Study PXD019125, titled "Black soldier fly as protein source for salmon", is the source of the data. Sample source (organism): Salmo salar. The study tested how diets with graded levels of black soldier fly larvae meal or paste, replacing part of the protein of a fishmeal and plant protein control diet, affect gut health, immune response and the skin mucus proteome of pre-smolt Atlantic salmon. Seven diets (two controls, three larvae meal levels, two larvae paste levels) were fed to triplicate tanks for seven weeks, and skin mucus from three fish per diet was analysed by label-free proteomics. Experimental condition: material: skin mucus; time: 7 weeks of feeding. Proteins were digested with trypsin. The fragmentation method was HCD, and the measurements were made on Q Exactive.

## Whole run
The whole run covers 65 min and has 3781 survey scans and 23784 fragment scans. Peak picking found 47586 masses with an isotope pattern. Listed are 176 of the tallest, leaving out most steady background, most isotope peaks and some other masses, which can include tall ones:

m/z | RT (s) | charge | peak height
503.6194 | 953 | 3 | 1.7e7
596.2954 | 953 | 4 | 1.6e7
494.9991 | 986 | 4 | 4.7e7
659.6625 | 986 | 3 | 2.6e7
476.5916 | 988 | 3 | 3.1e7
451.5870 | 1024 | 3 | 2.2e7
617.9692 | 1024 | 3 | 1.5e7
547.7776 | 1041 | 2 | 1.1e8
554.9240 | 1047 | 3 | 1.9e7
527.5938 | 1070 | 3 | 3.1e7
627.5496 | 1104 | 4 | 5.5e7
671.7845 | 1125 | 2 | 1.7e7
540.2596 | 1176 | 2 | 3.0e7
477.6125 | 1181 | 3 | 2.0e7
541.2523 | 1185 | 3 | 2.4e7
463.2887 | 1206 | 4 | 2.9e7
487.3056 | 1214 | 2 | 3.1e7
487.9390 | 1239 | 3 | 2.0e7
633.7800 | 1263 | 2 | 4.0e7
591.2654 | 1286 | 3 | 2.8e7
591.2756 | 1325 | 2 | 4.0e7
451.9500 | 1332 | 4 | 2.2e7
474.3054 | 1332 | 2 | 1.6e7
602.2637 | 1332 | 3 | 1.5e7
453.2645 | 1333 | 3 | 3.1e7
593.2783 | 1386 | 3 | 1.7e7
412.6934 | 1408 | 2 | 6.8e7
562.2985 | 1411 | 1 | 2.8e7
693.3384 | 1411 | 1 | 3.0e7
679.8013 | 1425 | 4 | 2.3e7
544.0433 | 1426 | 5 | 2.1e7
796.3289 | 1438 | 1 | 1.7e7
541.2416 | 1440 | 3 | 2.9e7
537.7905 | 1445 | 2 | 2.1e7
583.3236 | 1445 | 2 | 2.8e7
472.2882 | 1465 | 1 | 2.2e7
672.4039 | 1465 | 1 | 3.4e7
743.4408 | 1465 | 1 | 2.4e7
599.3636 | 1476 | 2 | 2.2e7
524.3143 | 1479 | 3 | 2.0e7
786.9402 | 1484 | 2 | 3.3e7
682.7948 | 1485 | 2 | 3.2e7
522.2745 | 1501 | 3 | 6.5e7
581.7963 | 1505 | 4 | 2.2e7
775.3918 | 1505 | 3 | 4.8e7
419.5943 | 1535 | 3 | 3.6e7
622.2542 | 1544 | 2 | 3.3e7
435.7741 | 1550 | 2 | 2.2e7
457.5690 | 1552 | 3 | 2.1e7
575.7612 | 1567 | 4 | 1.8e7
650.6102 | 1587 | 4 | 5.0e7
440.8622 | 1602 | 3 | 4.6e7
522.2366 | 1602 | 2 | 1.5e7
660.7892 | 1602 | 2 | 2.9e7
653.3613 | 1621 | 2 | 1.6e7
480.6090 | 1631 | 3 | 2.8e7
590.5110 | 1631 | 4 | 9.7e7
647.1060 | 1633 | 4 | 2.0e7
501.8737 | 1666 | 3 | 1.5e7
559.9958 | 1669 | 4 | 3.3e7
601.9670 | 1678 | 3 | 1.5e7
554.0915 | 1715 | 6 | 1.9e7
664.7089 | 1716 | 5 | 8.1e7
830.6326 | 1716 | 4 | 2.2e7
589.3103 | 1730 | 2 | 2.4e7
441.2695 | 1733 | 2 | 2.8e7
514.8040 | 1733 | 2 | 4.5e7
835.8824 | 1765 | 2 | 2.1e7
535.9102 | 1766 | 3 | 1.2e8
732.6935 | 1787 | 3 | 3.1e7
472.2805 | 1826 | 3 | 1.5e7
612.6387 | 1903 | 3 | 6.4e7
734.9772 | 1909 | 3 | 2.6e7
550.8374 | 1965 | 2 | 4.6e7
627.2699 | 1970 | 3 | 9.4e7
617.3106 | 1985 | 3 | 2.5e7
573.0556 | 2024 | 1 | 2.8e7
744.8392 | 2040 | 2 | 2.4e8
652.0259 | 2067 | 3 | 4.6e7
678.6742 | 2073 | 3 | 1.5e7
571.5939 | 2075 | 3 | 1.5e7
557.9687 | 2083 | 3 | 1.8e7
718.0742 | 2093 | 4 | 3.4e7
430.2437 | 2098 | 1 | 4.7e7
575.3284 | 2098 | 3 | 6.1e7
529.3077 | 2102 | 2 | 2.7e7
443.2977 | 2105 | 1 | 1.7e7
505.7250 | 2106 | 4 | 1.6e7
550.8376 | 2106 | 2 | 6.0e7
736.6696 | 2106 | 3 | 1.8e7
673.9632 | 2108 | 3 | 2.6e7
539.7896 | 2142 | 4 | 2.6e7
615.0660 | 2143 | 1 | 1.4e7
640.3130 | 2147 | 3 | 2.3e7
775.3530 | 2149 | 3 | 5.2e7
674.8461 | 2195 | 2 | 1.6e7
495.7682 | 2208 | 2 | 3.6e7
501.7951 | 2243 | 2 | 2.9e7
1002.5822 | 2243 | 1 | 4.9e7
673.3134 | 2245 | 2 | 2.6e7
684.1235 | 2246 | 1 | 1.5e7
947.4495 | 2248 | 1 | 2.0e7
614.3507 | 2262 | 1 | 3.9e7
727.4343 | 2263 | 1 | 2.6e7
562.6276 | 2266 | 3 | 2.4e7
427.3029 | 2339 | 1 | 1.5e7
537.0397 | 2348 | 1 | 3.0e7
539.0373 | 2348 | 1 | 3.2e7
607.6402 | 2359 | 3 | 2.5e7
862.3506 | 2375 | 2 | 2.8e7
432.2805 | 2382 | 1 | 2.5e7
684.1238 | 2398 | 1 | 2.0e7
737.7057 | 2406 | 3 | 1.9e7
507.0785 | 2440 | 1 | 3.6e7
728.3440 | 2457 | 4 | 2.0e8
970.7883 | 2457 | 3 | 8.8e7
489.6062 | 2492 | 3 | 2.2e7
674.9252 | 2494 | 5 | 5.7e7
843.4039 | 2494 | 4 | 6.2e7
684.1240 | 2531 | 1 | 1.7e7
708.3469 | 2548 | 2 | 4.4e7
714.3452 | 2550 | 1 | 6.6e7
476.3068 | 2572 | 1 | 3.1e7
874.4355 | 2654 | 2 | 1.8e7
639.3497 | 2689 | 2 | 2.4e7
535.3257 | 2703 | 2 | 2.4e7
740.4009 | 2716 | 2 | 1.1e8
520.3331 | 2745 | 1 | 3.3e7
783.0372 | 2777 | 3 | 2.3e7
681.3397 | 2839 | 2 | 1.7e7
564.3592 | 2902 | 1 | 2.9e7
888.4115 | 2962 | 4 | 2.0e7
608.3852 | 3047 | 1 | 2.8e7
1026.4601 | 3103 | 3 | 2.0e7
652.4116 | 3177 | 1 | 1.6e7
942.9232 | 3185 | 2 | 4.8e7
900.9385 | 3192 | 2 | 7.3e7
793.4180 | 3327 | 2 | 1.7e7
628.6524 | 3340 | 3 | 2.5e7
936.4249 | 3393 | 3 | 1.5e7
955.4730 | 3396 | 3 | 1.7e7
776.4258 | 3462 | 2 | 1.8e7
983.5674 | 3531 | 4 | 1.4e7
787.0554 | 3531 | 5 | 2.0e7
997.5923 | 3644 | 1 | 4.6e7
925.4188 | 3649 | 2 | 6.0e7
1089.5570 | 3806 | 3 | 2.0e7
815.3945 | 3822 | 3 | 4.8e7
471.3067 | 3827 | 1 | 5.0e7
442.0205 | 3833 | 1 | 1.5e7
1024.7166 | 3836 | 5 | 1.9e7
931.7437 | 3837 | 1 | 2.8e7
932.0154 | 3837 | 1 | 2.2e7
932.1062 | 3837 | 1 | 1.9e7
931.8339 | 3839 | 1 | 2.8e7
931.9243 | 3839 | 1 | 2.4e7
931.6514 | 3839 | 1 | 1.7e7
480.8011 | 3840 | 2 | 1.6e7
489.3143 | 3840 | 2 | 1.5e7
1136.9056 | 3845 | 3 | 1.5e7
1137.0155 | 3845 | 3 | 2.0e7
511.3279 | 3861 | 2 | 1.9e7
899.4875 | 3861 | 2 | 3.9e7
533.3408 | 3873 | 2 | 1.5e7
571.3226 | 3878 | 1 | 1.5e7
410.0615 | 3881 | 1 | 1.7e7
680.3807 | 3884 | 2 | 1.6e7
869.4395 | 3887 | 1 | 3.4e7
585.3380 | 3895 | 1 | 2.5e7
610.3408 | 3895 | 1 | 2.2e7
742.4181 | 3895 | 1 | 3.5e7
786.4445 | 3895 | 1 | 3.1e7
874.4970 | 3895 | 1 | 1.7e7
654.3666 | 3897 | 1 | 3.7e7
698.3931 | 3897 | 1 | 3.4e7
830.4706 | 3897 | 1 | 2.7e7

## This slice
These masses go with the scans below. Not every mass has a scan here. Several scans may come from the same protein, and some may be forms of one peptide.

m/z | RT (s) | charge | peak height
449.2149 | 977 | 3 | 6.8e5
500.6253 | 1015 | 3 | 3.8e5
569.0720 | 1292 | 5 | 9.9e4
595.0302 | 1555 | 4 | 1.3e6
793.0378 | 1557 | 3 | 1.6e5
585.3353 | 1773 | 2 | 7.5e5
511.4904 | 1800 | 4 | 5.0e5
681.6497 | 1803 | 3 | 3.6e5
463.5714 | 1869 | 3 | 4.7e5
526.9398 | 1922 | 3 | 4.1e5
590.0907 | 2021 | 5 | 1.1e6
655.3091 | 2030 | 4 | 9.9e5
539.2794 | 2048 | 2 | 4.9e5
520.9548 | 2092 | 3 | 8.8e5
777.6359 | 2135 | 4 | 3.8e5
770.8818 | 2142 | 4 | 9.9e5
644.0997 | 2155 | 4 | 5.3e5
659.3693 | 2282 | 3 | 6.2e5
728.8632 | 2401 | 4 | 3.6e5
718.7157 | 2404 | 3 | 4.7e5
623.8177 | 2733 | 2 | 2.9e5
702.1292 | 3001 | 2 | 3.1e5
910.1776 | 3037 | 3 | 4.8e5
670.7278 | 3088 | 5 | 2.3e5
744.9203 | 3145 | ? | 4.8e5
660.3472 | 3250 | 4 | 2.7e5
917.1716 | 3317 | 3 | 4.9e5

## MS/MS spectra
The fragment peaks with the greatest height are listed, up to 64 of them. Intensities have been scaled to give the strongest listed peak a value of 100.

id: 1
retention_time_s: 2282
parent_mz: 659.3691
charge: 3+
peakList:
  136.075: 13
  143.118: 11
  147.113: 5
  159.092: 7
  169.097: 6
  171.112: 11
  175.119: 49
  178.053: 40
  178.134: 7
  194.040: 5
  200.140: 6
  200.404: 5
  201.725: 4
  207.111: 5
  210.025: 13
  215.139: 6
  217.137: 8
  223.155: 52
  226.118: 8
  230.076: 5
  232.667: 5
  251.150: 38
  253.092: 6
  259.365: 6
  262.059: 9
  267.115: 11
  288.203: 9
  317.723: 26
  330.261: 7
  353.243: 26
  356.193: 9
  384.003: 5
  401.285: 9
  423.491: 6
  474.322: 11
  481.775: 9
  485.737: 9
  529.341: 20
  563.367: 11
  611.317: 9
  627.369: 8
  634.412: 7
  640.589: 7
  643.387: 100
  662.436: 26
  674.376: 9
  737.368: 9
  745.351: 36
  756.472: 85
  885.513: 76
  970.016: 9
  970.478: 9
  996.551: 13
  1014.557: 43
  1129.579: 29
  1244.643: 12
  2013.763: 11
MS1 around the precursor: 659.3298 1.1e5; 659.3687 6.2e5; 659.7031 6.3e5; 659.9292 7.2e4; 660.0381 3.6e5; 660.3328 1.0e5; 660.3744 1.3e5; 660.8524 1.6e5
First choice: HIKLAVANDEELNQLLR [0.99]
Explained peaks: 175.119 y1; 288.203 y2; 401.285 y3; 529.341 y4; 643.387 y5; 756.472 y6; 885.513 y7; 1014.557 y8; 1129.579 y9; 251.150 b2; 563.367 b5; 662.436 b6; 481.775 b9^2+; 996.551 y8-H2O; 474.322 b4-H2O; 223.155 a2; 143.118 internal AV-CO; 171.112 internal AV; 230.076 internal ND; 356.193 internal LNQ

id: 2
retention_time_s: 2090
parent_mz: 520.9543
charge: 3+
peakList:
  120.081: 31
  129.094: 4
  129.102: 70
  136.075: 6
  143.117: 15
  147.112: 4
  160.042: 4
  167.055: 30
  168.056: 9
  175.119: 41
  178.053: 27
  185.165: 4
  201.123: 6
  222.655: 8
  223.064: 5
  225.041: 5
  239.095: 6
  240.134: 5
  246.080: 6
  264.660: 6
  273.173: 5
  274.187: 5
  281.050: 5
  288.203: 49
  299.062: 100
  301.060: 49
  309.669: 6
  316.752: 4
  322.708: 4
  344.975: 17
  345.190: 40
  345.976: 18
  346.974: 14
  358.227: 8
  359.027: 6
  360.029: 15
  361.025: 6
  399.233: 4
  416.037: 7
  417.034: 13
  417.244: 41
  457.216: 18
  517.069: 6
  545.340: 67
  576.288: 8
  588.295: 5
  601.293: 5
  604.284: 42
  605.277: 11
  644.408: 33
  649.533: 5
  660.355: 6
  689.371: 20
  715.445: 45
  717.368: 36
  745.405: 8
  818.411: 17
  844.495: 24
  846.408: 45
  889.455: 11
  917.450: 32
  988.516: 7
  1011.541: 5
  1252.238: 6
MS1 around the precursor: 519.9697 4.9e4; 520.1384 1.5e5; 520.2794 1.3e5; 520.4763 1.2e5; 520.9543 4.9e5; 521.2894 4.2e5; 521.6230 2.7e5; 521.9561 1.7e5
First choice: AGGRDFLEAVKELR [0.99]
Explained peaks: 175.119 y1; 288.203 y2; 417.244 y3; 545.340 y4; 273.173 y4^2+; 644.408 y5; 322.708 y5^2+; 715.445 y6; 358.227 y6^2+; 844.495 y7; 745.405 y13^2+; 457.216 b5; 604.284 b6; 717.368 b7; 846.408 b8; 917.450 b9; 399.233 y3-H2O; 264.660 y4-NH3^2+; 576.288 a6; 689.371 a7; 818.411 a8; 889.455 a9; 120.081 F immonium

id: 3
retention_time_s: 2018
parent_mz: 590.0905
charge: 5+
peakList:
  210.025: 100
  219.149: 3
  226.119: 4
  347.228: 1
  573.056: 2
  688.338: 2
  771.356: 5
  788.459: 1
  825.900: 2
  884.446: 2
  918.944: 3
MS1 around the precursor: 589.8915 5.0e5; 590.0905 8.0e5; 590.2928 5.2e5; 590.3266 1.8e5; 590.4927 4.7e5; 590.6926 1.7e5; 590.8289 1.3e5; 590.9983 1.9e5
First choice: FVIHC[+57.0215]NIPQWGSEKC[+57.0215]EDQLEKTVK at M+1 [0.60]
Explained peaks: 347.228 y3; 825.900 y14^2+; 918.944 y15^2+; 771.356 b6; 884.446 b7; 219.149 a2

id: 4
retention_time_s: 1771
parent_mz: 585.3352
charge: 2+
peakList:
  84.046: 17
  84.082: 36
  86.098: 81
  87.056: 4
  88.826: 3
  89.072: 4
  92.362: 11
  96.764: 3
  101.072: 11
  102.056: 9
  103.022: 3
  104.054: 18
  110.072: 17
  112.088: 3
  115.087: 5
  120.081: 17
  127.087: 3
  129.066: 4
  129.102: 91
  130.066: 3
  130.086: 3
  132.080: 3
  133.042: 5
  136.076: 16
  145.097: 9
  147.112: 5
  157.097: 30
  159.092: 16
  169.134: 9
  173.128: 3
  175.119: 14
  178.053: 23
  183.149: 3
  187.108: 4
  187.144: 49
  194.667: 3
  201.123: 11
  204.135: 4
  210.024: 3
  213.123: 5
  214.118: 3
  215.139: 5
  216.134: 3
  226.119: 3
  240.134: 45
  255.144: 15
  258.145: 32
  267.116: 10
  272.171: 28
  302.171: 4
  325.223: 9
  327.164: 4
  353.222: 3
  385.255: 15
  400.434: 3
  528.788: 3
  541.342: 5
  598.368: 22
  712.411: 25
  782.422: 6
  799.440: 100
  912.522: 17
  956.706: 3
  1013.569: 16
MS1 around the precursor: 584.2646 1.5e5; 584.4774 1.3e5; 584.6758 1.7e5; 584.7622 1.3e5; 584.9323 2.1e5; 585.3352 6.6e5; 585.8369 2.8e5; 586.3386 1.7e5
First choice: GVTISNGGVLPR [0.99]
Explained peaks: 175.119 y1; 272.171 y2; 385.255 y3; 541.342 y5; 598.368 y6; 712.411 y7; 799.440 y8; 912.522 y9; 1013.569 y10; 157.097 b2; 258.145 b3; 255.144 y2-NH3; 782.422 y8-NH3; 240.134 b3-H2O; 353.222 b4-H2O; 129.102 a2; 173.128 internal VT-CO; 187.144 internal TI-CO; 201.123 internal VT; 214.118 internal GGV; 215.139 internal TI; 302.171 internal TIS; 86.098 L/I immonium; 87.056 N immonium; 112.088 R-NH3 immonium

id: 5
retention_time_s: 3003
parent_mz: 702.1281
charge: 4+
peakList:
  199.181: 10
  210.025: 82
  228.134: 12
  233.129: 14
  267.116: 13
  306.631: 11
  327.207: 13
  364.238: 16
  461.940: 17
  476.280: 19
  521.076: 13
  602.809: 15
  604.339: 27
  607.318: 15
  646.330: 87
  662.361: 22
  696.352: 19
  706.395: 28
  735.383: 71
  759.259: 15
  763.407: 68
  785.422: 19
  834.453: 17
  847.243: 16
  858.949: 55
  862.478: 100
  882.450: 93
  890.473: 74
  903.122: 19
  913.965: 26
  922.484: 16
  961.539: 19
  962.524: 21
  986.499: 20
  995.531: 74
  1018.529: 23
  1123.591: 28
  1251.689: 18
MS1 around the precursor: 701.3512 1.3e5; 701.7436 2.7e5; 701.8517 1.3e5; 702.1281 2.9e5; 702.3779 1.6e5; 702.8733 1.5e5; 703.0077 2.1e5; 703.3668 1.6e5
First choice: LLHDQVGVVQFGPYKQLFMQTLSR at M+1 [0.98]
Explained peaks: 476.280 y4; 604.339 y5; 735.383 y6; 882.450 y7; 995.531 y8; 1123.591 y9; 1251.689 y10; 922.484 y15^2+; 364.238 b3; 607.318 b5; 706.395 b6; 763.407 b7; 862.478 b8; 961.539 b9; 913.965 y15-NH3^2+; 199.181 a2; 228.134 internal QV

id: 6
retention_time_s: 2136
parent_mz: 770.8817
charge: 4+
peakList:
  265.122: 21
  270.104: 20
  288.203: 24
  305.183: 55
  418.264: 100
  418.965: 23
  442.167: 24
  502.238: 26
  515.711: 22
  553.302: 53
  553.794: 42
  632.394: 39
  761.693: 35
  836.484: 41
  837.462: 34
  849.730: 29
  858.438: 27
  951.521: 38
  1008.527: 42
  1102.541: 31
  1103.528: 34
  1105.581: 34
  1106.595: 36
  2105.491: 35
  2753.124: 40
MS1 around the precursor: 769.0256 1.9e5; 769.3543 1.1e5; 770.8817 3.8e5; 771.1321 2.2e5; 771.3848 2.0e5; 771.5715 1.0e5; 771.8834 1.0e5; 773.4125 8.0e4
First choice: KSTENDKEAVVANSTVEDGPGDGFTILSAK at M+1 [0.85]
Explained peaks: 305.183 y3; 418.264 y4; 632.394 y6; 836.484 y8; 951.521 y9; 1008.527 y10; 1105.581 y11; 553.302 y11^2+; 502.238 b9^2+; 1102.541 b10

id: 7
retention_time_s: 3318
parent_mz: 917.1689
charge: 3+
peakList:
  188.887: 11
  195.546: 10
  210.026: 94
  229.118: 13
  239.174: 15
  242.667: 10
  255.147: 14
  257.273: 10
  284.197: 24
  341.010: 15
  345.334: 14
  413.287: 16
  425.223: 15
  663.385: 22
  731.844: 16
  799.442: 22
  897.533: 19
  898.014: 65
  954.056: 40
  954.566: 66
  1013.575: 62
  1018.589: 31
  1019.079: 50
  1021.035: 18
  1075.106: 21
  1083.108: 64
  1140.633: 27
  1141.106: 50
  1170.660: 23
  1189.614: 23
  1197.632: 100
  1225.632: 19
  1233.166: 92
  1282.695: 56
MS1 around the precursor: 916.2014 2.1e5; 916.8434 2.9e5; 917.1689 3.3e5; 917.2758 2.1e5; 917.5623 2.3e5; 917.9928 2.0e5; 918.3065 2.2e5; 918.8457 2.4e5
First choice: LAVANDEELNQLLRGVTISNGGVLPR at M+1 [0.90]
Explained peaks: 242.667 y4^2+; 799.442 y8; 1013.575 y10; 663.385 y13^2+; 897.533 y17^2+; 954.056 y18^2+; 1018.589 y19^2+; 1083.108 y20^2+; 1140.633 y21^2+; 1197.632 y22^2+; 1233.166 y23^2+; 1282.695 y24^2+; 284.197 b3; 255.147 y2-NH3; 954.566 y18^2+ M+1

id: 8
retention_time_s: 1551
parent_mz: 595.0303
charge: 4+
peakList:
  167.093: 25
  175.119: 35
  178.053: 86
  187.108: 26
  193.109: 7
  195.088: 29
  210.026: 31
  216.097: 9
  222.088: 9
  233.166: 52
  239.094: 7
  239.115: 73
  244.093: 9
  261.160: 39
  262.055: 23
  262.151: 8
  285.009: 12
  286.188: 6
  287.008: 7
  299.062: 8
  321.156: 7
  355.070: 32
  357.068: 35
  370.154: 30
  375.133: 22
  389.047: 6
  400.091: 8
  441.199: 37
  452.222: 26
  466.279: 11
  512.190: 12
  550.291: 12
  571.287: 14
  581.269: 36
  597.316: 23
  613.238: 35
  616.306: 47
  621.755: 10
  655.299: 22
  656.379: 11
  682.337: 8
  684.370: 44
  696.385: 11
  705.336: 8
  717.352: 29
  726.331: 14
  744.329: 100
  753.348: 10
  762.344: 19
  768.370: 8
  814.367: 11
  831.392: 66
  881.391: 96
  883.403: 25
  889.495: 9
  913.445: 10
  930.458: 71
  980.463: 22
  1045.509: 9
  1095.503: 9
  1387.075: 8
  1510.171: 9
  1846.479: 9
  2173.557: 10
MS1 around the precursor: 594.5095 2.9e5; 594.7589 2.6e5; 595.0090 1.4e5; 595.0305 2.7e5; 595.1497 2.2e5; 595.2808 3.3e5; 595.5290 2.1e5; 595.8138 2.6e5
First choice: THMQDLKDVTNNVHYENYR [0.99]
Explained peaks: 175.119 y1; 452.222 y3; 581.269 y4; 744.329 y5; 881.391 y6; 441.199 y6^2+; 980.463 y7; 655.299 y10^2+; 762.344 y12^2+; 239.115 b2; 370.154 b3; 613.238 b5; 726.331 b6; 321.156 y2-NH3; 753.348 y12-H2O^2+; 375.133 internal MQD; 512.190 internal HMQD
Probable co-eluting peptide: LFVNTPQESR (2+), giving 261.160 b2; 262.151 y2; 616.306 y5; 717.352 y6; 831.392 y7; 930.458 y8

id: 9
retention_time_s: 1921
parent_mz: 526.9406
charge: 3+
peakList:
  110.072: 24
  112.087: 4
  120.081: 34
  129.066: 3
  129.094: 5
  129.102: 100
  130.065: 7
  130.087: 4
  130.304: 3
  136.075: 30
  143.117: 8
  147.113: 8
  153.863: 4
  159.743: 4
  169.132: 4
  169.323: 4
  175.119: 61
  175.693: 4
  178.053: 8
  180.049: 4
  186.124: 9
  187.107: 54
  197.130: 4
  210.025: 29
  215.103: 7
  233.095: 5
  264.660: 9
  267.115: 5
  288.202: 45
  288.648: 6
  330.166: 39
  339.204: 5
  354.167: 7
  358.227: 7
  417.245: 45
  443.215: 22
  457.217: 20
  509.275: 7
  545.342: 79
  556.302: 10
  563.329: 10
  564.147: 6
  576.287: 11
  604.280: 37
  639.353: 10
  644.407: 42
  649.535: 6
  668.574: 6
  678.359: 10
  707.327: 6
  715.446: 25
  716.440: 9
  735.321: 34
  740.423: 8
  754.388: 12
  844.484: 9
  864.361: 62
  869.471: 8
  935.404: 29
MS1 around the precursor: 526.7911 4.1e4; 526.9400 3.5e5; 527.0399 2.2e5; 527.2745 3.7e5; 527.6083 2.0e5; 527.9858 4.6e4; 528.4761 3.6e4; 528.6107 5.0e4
First choice: AGGRDFMEAVKELR [0.99]
Explained peaks: 175.119 y1; 288.202 y2; 417.245 y3; 545.342 y4; 644.407 y5; 715.446 y6; 358.227 y6^2+; 844.484 y7; 754.388 y13^2+; 129.066 b2; 457.217 b5; 604.280 b6; 735.321 b7; 864.361 b8; 935.404 b9; 264.660 y4-NH3^2+; 576.287 a6; 707.327 a7; 112.087 R-NH3 immonium; 120.081 F immonium

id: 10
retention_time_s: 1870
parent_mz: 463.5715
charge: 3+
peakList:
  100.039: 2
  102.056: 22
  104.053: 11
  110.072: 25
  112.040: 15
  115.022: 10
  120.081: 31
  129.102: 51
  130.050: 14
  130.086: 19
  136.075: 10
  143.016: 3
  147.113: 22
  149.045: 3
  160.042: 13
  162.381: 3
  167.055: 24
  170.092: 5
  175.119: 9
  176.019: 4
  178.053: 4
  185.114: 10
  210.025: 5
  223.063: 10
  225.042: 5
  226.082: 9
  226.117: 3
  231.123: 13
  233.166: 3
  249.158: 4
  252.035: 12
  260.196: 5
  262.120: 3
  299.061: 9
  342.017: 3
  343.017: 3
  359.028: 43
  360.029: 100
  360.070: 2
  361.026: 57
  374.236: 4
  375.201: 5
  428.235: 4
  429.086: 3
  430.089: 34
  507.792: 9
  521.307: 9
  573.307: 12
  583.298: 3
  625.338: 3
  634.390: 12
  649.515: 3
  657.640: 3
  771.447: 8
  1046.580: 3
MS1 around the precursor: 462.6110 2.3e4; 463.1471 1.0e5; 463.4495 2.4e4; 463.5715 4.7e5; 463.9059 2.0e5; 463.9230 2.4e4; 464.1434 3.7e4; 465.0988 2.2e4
First choice: [+42.0106]-SNMDKHLFNLK [0.99]
Explained peaks: 147.113 y1; 260.196 y2; 374.236 y3; 521.307 y4; 634.390 y5; 771.447 y6; 507.792 y8^2+; 573.307 y9^2+; 130.050 b1; 129.102 y1-H2O; 130.086 y1-NH3; 226.082 b2-H2O; 102.056 a1; 375.201 internal LFN; 104.053 M immonium; 110.072 H immonium; 120.081 F immonium

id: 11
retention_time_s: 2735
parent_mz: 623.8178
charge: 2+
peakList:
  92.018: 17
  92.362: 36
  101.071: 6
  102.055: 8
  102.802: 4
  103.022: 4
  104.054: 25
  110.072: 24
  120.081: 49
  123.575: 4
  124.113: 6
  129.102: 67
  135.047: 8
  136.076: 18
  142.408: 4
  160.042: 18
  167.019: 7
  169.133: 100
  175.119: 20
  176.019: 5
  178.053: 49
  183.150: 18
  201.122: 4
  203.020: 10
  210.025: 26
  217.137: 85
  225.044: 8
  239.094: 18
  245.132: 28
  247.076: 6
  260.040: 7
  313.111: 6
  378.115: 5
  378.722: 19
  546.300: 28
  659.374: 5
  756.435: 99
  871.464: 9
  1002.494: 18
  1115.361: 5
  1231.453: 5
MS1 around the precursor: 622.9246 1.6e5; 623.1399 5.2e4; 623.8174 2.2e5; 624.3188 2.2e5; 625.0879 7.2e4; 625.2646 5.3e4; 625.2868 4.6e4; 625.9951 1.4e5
First choice: LMMDPLSGLNR [0.99]
Explained peaks: 175.119 y1; 546.300 y5; 756.435 y7; 378.722 y7^2+; 871.464 y8; 1002.494 y9; 245.132 b2; 217.137 a2; 378.115 internal MMD; 104.054 M immonium

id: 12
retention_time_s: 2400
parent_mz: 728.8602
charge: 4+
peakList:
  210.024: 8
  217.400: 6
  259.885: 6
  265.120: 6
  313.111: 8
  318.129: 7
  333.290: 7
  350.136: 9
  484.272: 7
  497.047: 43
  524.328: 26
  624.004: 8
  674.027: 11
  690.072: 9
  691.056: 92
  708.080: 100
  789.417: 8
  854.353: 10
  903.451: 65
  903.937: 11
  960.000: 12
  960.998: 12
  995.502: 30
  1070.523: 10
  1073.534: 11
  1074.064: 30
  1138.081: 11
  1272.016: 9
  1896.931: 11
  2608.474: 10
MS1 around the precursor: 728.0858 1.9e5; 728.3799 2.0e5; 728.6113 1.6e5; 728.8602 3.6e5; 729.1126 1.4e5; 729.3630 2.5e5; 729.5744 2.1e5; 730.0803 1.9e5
First choice: TTDGVYEGVAIGGDRYPGSIYTDHVLR at M+1 [0.90]
Explained peaks: 524.328 y4; 903.451 y7; 960.000 y17^2+; 995.502 y18^2+; 1073.534 y20^2+; 1138.081 y21^2+; 318.129 b3

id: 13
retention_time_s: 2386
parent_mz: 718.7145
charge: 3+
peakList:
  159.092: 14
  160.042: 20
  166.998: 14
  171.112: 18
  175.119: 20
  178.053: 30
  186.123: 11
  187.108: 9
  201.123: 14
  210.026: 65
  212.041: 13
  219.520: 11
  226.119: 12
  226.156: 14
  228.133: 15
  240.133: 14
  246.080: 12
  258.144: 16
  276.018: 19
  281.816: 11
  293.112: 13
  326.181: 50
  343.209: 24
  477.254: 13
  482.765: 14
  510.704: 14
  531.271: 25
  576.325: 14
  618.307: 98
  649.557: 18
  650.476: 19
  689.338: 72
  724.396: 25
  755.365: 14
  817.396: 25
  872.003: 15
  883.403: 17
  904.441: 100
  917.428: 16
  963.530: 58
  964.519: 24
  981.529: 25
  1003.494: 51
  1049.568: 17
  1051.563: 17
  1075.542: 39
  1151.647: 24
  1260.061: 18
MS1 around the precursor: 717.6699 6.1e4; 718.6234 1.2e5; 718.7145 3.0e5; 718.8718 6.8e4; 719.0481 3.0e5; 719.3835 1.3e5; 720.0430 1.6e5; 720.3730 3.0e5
First choice: KAQGPLEVASVAVSQASGMPAR [0.90]
Explained peaks: 175.119 y1; 343.209 y3; 531.271 y5; 618.307 y6; 689.338 y7; 817.396 y8; 904.441 y9; 1003.494 y10; 724.396 b7; 981.529 b10; 1151.647 b12; 576.325 b12^2+; 326.181 y3-NH3; 963.530 b10-H2O; 964.519 b10-NH3; 482.765 b10-NH3^2+; 171.112 internal VA; 187.108 internal SV; 240.133 internal VAS-H2O; 258.144 internal VAS

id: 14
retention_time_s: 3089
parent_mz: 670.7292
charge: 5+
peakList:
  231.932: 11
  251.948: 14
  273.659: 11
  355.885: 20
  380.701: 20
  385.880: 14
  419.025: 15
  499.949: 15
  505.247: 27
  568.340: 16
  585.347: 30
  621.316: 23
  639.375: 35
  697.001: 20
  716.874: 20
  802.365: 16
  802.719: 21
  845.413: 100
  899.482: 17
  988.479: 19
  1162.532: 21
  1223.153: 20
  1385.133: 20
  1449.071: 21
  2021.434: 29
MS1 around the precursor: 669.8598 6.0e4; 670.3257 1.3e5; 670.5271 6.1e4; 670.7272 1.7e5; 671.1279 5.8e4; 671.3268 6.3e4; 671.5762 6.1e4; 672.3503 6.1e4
First choice: GRQYPWGVAEVENGDHC[+57.0215]DFTILRDMLIR at M+2 [0.60]
Explained peaks: 639.375 y10^2+; 621.316 y15^3+; 988.479 y16^2+; 505.247 b4; 845.413 b7

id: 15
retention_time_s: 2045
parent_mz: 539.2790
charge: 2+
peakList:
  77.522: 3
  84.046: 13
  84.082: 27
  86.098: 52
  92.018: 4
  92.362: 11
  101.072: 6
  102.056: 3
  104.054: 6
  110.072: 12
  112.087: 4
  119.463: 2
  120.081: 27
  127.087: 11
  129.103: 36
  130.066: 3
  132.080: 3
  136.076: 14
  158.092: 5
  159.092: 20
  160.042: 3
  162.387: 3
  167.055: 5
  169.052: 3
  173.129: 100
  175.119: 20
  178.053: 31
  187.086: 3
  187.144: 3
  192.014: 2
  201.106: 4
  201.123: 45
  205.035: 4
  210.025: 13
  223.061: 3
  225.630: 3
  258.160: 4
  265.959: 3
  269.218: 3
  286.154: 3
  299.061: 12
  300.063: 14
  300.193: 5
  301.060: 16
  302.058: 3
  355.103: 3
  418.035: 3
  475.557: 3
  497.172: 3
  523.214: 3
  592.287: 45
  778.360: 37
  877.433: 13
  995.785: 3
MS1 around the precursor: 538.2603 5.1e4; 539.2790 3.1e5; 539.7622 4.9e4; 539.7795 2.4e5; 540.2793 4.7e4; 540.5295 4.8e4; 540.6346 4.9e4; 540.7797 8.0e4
First choice: SIVWGMQTR [0.95]
Explained peaks: 175.119 y1; 592.287 y5; 778.360 y6; 877.433 y7; 201.123 b2; 300.193 b3; 158.092 y1-NH3; 258.160 y2-H2O; 173.129 a2; 286.154 internal VW; 84.046 Q-NH3 immonium; 86.098 L/I immonium; 101.072 Q immonium; 104.054 M immonium; 112.087 R-NH3 immonium; 159.092 W immonium

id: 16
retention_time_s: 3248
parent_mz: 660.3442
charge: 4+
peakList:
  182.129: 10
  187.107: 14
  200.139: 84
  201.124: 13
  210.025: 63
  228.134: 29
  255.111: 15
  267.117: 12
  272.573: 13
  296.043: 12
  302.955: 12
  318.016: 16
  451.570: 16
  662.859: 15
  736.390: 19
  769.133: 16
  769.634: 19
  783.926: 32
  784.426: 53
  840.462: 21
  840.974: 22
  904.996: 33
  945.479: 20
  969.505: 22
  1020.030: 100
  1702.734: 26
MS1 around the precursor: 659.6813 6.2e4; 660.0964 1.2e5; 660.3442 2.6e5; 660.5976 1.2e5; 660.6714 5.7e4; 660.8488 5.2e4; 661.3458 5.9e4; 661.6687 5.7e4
First choice: NLANSVTEEILEKSFGQFGRLER at M+1 [0.65]; or NLAN[+0.9840]SVTEEILEKSFGQFGRLER [0.25]
The 1 Da shift has two readings: isotope or deamidation.
Explained peaks for the first candidate: 662.859 y11^2+; 783.926 y13^2+; 840.462 y14^2+; 969.505 y16^2+; 1020.030 y17^2+; 228.134 b2; 200.139 a2; 187.107 internal SV; 201.124 internal VT; 784.426 y13^2+ M+1

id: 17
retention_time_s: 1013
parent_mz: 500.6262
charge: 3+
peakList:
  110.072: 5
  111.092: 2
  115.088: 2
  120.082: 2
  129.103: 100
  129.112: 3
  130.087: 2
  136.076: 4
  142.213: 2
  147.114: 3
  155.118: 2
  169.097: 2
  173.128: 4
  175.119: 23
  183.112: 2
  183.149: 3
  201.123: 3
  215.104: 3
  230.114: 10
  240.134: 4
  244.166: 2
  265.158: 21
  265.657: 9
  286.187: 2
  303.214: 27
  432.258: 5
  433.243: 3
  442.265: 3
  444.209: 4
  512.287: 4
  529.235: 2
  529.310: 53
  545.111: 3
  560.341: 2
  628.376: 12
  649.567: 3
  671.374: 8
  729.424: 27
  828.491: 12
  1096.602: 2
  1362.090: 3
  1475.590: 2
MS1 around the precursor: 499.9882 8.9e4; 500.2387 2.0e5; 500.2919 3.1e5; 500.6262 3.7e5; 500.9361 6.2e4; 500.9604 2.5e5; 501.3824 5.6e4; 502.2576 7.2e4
First choice: VKVDTQVTVPEKR at M+1 [0.98]
Explained peaks: 175.119 y1; 303.214 y2; 432.258 y3; 529.310 y4; 265.158 y4^2+; 628.376 y5; 729.424 y6; 828.491 y7; 442.265 b4; 671.374 b6; 286.187 y2-NH3; 512.287 y4-NH3; 155.118 b3-H2O^2+; 173.128 internal VT-CO; 183.112 internal VT-H2O; 201.123 internal VT; 215.104 internal VD; 230.114 internal TQ; 444.209 internal VDTQ; 129.112 R immonium

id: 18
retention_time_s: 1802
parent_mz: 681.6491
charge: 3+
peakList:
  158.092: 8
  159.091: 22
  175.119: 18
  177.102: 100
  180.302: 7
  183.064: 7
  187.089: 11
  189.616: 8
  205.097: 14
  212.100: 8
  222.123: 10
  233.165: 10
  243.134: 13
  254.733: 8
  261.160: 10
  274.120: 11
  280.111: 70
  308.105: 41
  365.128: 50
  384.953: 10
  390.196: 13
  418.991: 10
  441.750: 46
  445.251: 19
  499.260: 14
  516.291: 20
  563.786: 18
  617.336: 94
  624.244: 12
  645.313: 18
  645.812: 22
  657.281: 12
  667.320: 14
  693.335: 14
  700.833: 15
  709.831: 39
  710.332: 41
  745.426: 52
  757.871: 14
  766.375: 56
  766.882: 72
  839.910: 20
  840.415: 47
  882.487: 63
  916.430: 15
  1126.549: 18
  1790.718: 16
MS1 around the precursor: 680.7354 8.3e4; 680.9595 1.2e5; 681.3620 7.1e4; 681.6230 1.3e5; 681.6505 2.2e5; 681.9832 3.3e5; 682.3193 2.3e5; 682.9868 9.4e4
First choice: GFC[+57.0215]FLEYEDHKTAAQAR [0.99]
Explained peaks: 175.119 y1; 445.251 y4; 516.291 y5; 617.336 y6; 745.426 y7; 882.487 y8; 441.750 y8^2+; 499.260 y9^2+; 1126.549 y10; 563.786 y10^2+; 645.313 y11^2+; 709.831 y12^2+; 766.375 y13^2+; 839.910 y14^2+; 205.097 b2; 365.128 b3; 158.092 y1-NH3; 700.833 y12-H2O^2+; 757.871 y13-NH3^2+; 187.089 b2-H2O; 177.102 a2; 233.165 internal FL-CO; 243.134 internal LE; 261.160 internal FL; 280.111 internal FC[+57.0215]-CO; 308.105 internal FC[+57.0215]; 645.812 y11^2+ M+1; 710.332 y12^2+ M+1; 766.882 y13^2+ M+1

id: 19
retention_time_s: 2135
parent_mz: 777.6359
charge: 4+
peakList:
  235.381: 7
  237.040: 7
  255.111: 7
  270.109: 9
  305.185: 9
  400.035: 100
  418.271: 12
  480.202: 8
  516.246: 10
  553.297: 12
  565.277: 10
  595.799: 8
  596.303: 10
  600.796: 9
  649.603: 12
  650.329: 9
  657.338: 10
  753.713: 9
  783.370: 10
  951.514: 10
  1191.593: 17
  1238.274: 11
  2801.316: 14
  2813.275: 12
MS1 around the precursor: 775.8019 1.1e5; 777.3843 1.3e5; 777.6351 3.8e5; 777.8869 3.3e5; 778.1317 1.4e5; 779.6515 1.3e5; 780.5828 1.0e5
First choice: KNTENDKEAVVANSTVEDGPGDGFTILSAK at M+1 [0.60]
Explained peaks: 305.185 y3; 418.271 y4; 951.514 y9; 553.297 y11^2+; 565.277 b10^2+; 650.329 b12^2+

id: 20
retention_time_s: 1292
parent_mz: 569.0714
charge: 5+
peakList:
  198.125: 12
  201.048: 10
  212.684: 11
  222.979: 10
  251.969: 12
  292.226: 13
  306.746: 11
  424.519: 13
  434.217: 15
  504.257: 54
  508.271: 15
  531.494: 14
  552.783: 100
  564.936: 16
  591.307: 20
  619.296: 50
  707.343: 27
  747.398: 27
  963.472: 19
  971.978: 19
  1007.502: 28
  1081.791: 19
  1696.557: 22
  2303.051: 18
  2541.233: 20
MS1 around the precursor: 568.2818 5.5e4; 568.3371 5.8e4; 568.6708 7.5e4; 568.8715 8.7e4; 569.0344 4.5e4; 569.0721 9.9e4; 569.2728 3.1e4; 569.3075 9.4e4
First choice: GRPVEKC[+57.0215]PLSGAC[+57.0215]YC[+57.0215]PPYKGQVC[+57.0215]R at M+2 [0.90]
Explained peaks: 434.217 y3; 619.296 y5; 747.398 y6; 1007.502 y8; 504.257 y8^2+; 552.783 y9^2+; 591.307 b11^2+

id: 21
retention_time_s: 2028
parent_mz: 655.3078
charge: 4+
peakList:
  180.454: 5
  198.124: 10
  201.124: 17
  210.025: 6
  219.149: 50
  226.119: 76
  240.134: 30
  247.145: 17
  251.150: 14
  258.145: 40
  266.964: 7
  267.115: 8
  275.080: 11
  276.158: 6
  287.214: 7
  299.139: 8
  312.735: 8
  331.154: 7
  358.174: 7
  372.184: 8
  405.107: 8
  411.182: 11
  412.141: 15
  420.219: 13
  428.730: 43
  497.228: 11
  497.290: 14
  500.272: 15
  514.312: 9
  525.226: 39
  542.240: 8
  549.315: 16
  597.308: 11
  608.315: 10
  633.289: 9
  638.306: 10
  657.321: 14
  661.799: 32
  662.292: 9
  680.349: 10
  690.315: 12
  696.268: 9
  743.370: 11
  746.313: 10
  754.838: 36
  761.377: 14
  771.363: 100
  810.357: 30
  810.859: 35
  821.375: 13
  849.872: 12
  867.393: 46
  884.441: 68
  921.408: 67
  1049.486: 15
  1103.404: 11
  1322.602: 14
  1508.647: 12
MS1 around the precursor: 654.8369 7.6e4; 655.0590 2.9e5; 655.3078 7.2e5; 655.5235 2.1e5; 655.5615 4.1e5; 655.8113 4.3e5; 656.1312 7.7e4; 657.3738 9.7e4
First choice: FVIHC[+57.0215]NIPQWGSEKC[+57.0215]EDQLEK at M+1 [0.99]
Explained peaks: 276.158 y2; 761.377 y6; 921.408 y7; 1049.486 y8; 633.289 y10^2+; 1322.602 y11; 661.799 y11^2+; 1508.647 y12; 754.838 y12^2+; 867.393 y14^2+; 247.145 b2; 497.290 b4; 657.321 b5; 771.363 b6; 884.441 b7; 258.145 y2-H2O; 500.272 y4-NH3; 743.370 y6-H2O; 372.184 y6-H2O^2+; 746.313 y12-NH3^2+; 810.357 y13-NH3^2+; 219.149 a2; 198.124 internal PQ-CO; 226.119 internal PQ; 251.150 internal IH; 275.080 internal C[+57.0215]N; 405.107 internal C[+57.0215]ED; 411.182 internal IHC[+57.0215]; 412.141 internal HC[+57.0215]N; 525.226 internal IHC[+57.0215]N; 810.859 y13-NH3^2+ M+1

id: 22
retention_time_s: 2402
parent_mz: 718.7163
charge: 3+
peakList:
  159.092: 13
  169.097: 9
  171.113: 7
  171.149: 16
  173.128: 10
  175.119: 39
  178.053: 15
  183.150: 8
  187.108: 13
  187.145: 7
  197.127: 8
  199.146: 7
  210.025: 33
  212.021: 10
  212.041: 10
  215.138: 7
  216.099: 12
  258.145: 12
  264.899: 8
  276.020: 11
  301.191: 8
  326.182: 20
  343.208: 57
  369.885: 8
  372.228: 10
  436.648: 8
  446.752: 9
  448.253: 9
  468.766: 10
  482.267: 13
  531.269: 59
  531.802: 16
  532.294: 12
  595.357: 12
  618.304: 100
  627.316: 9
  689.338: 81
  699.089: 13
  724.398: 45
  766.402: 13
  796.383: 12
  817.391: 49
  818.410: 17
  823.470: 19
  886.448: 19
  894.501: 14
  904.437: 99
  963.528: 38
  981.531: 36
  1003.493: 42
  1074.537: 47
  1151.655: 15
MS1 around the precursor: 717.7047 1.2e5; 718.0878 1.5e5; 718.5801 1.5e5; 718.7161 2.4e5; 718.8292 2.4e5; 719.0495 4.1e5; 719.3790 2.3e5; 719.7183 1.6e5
Same precursor as scan 13 and at about the same time. Shared peaks include that scan's y1, y3, y5, y6, y7, y8, y9 and y10.
First choice: KAQGPLEVASVAVSQASGMPAR [0.99]
Explained peaks: 175.119 y1; 343.208 y3; 531.269 y5; 618.304 y6; 689.338 y7; 817.391 y8; 904.437 y9; 1003.493 y10; 1074.537 y11; 482.267 b5; 595.357 b6; 724.398 b7; 823.470 b8; 894.501 b9; 981.531 b10; 1151.655 b12; 326.182 y3-NH3; 963.528 b10-H2O; 531.802 b11-H2O^2+; 532.294 b11-NH3^2+; 169.097 internal PA; 171.113 internal VA; 187.108 internal SV; 216.099 internal SQ; 258.145 internal VAS

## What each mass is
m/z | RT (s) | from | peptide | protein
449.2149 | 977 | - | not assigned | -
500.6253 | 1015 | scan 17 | VKVDTQVTVPEKR at M+1 | H2AW
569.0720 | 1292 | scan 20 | GRPVEKC[+57.0215]PLSGAC[+57.0215]YC[+57.0215]PPYKGQVC[+57.0215]R at M+2 | COPA
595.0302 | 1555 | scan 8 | THMQDLKDVTNNVHYENYR | Septin (A0A1S3NYN7)
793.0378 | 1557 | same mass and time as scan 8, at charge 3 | THMQDLKDVTNNVHYENYR | Septin (A0A1S3NYN7)
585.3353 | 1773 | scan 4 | GVTISNGGVLPR | H2AW
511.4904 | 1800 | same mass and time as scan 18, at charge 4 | GFC[+57.0215]FLEYEDHKTAAQAR | Heterogeneous nuclear ribonucleoprotein Q isoform X1 (A0A1S3M9G1)
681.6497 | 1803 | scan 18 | GFC[+57.0215]FLEYEDHKTAAQAR | Heterogeneous nuclear ribonucleoprotein Q isoform X1 (A0A1S3M9G1)
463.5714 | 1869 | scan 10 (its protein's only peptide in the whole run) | [+42.0106]-SNMDKHLFNLK | CHM1B (rests on one peptide)
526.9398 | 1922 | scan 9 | AGGRDFMEAVKELR | a variant or close relative of H2AW
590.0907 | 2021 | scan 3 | FVIHC[+57.0215]NIPQWGSEKC[+57.0215]EDQLEKTVK at M+1 (uncertain) | H2AW, if the peptide is right
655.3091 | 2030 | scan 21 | FVIHC[+57.0215]NIPQWGSEKC[+57.0215]EDQLEK at M+1 | H2AW
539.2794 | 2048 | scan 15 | SIVWGMQTR | ATP-citrate synthase (A0A1S3R9A9)
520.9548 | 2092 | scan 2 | AGGRDFLEAVKELR | H2AW
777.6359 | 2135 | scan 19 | KNTENDKEAVVANSTVEDGPGDGFTILSAK at M+1 (uncertain) | a variant or close relative of H2AW, if the peptide is right
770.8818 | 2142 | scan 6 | KSTENDKEAVVANSTVEDGPGDGFTILSAK at M+1 | H2AW
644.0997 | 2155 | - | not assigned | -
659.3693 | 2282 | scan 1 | HIKLAVANDEELNQLLR | H2AW
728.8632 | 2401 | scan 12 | TTDGVYEGVAIGGDRYPGSIYTDHVLR at M+1 | ATP-citrate synthase (A0A1S3R9A9)
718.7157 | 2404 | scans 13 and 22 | KAQGPLEVASVAVSQASGMPAR | H2AW
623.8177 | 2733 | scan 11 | LMMDPLSGLNR | Heterogeneous nuclear ribonucleoprotein Q isoform X1 (A0A1S3M9G1)
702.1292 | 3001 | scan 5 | LLHDQVGVVQFGPYKQLFMQTLSR at M+1 | COPA
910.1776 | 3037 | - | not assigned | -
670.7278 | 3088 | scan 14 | GRQYPWGVAEVENGDHC[+57.0215]DFTILRDMLIR at M+2 (uncertain) | Septin (A0A1S3NYN7), if the peptide is right
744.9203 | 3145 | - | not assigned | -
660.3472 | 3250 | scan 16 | NLANSVTEEILEKSFGQFGRLER at M+1 (uncertain) | Heterogeneous nuclear ribonucleoprotein Q isoform X1 (A0A1S3M9G1)
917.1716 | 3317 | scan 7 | LAVANDEELNQLLRGVTISNGGVLPR at M+1 | H2AW

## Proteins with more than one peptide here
- Scans 1, 2, 4, 6, 7, 9, 13, 17, 21 and 22: 9 peptides of Core histone macro-H2A (H2AW, B9EN25) or of its close relatives. Scans 3 and 19 may belong here too.
- Scans 5 and 20: 2 peptides of Coatomer subunit alpha (COPA, B5X3T4). These scans cover residues 1025-1048 and 1262-1285 of its 1307 residues.
- Scans 11, 16 and 18: 3 peptides of Heterogeneous nuclear ribonucleoprotein Q isoform X1 (LOC106571276, A0A1S3M9G1). These scans cover residues 204-214, 298-314 and 355-377 of its 639 residues.
- Scans 12 and 15: 2 peptides of ATP-citrate synthase (LOC106601015, A0A1S3R9A9). These scans cover residues 503-511 and 681-707 of its 1105 residues.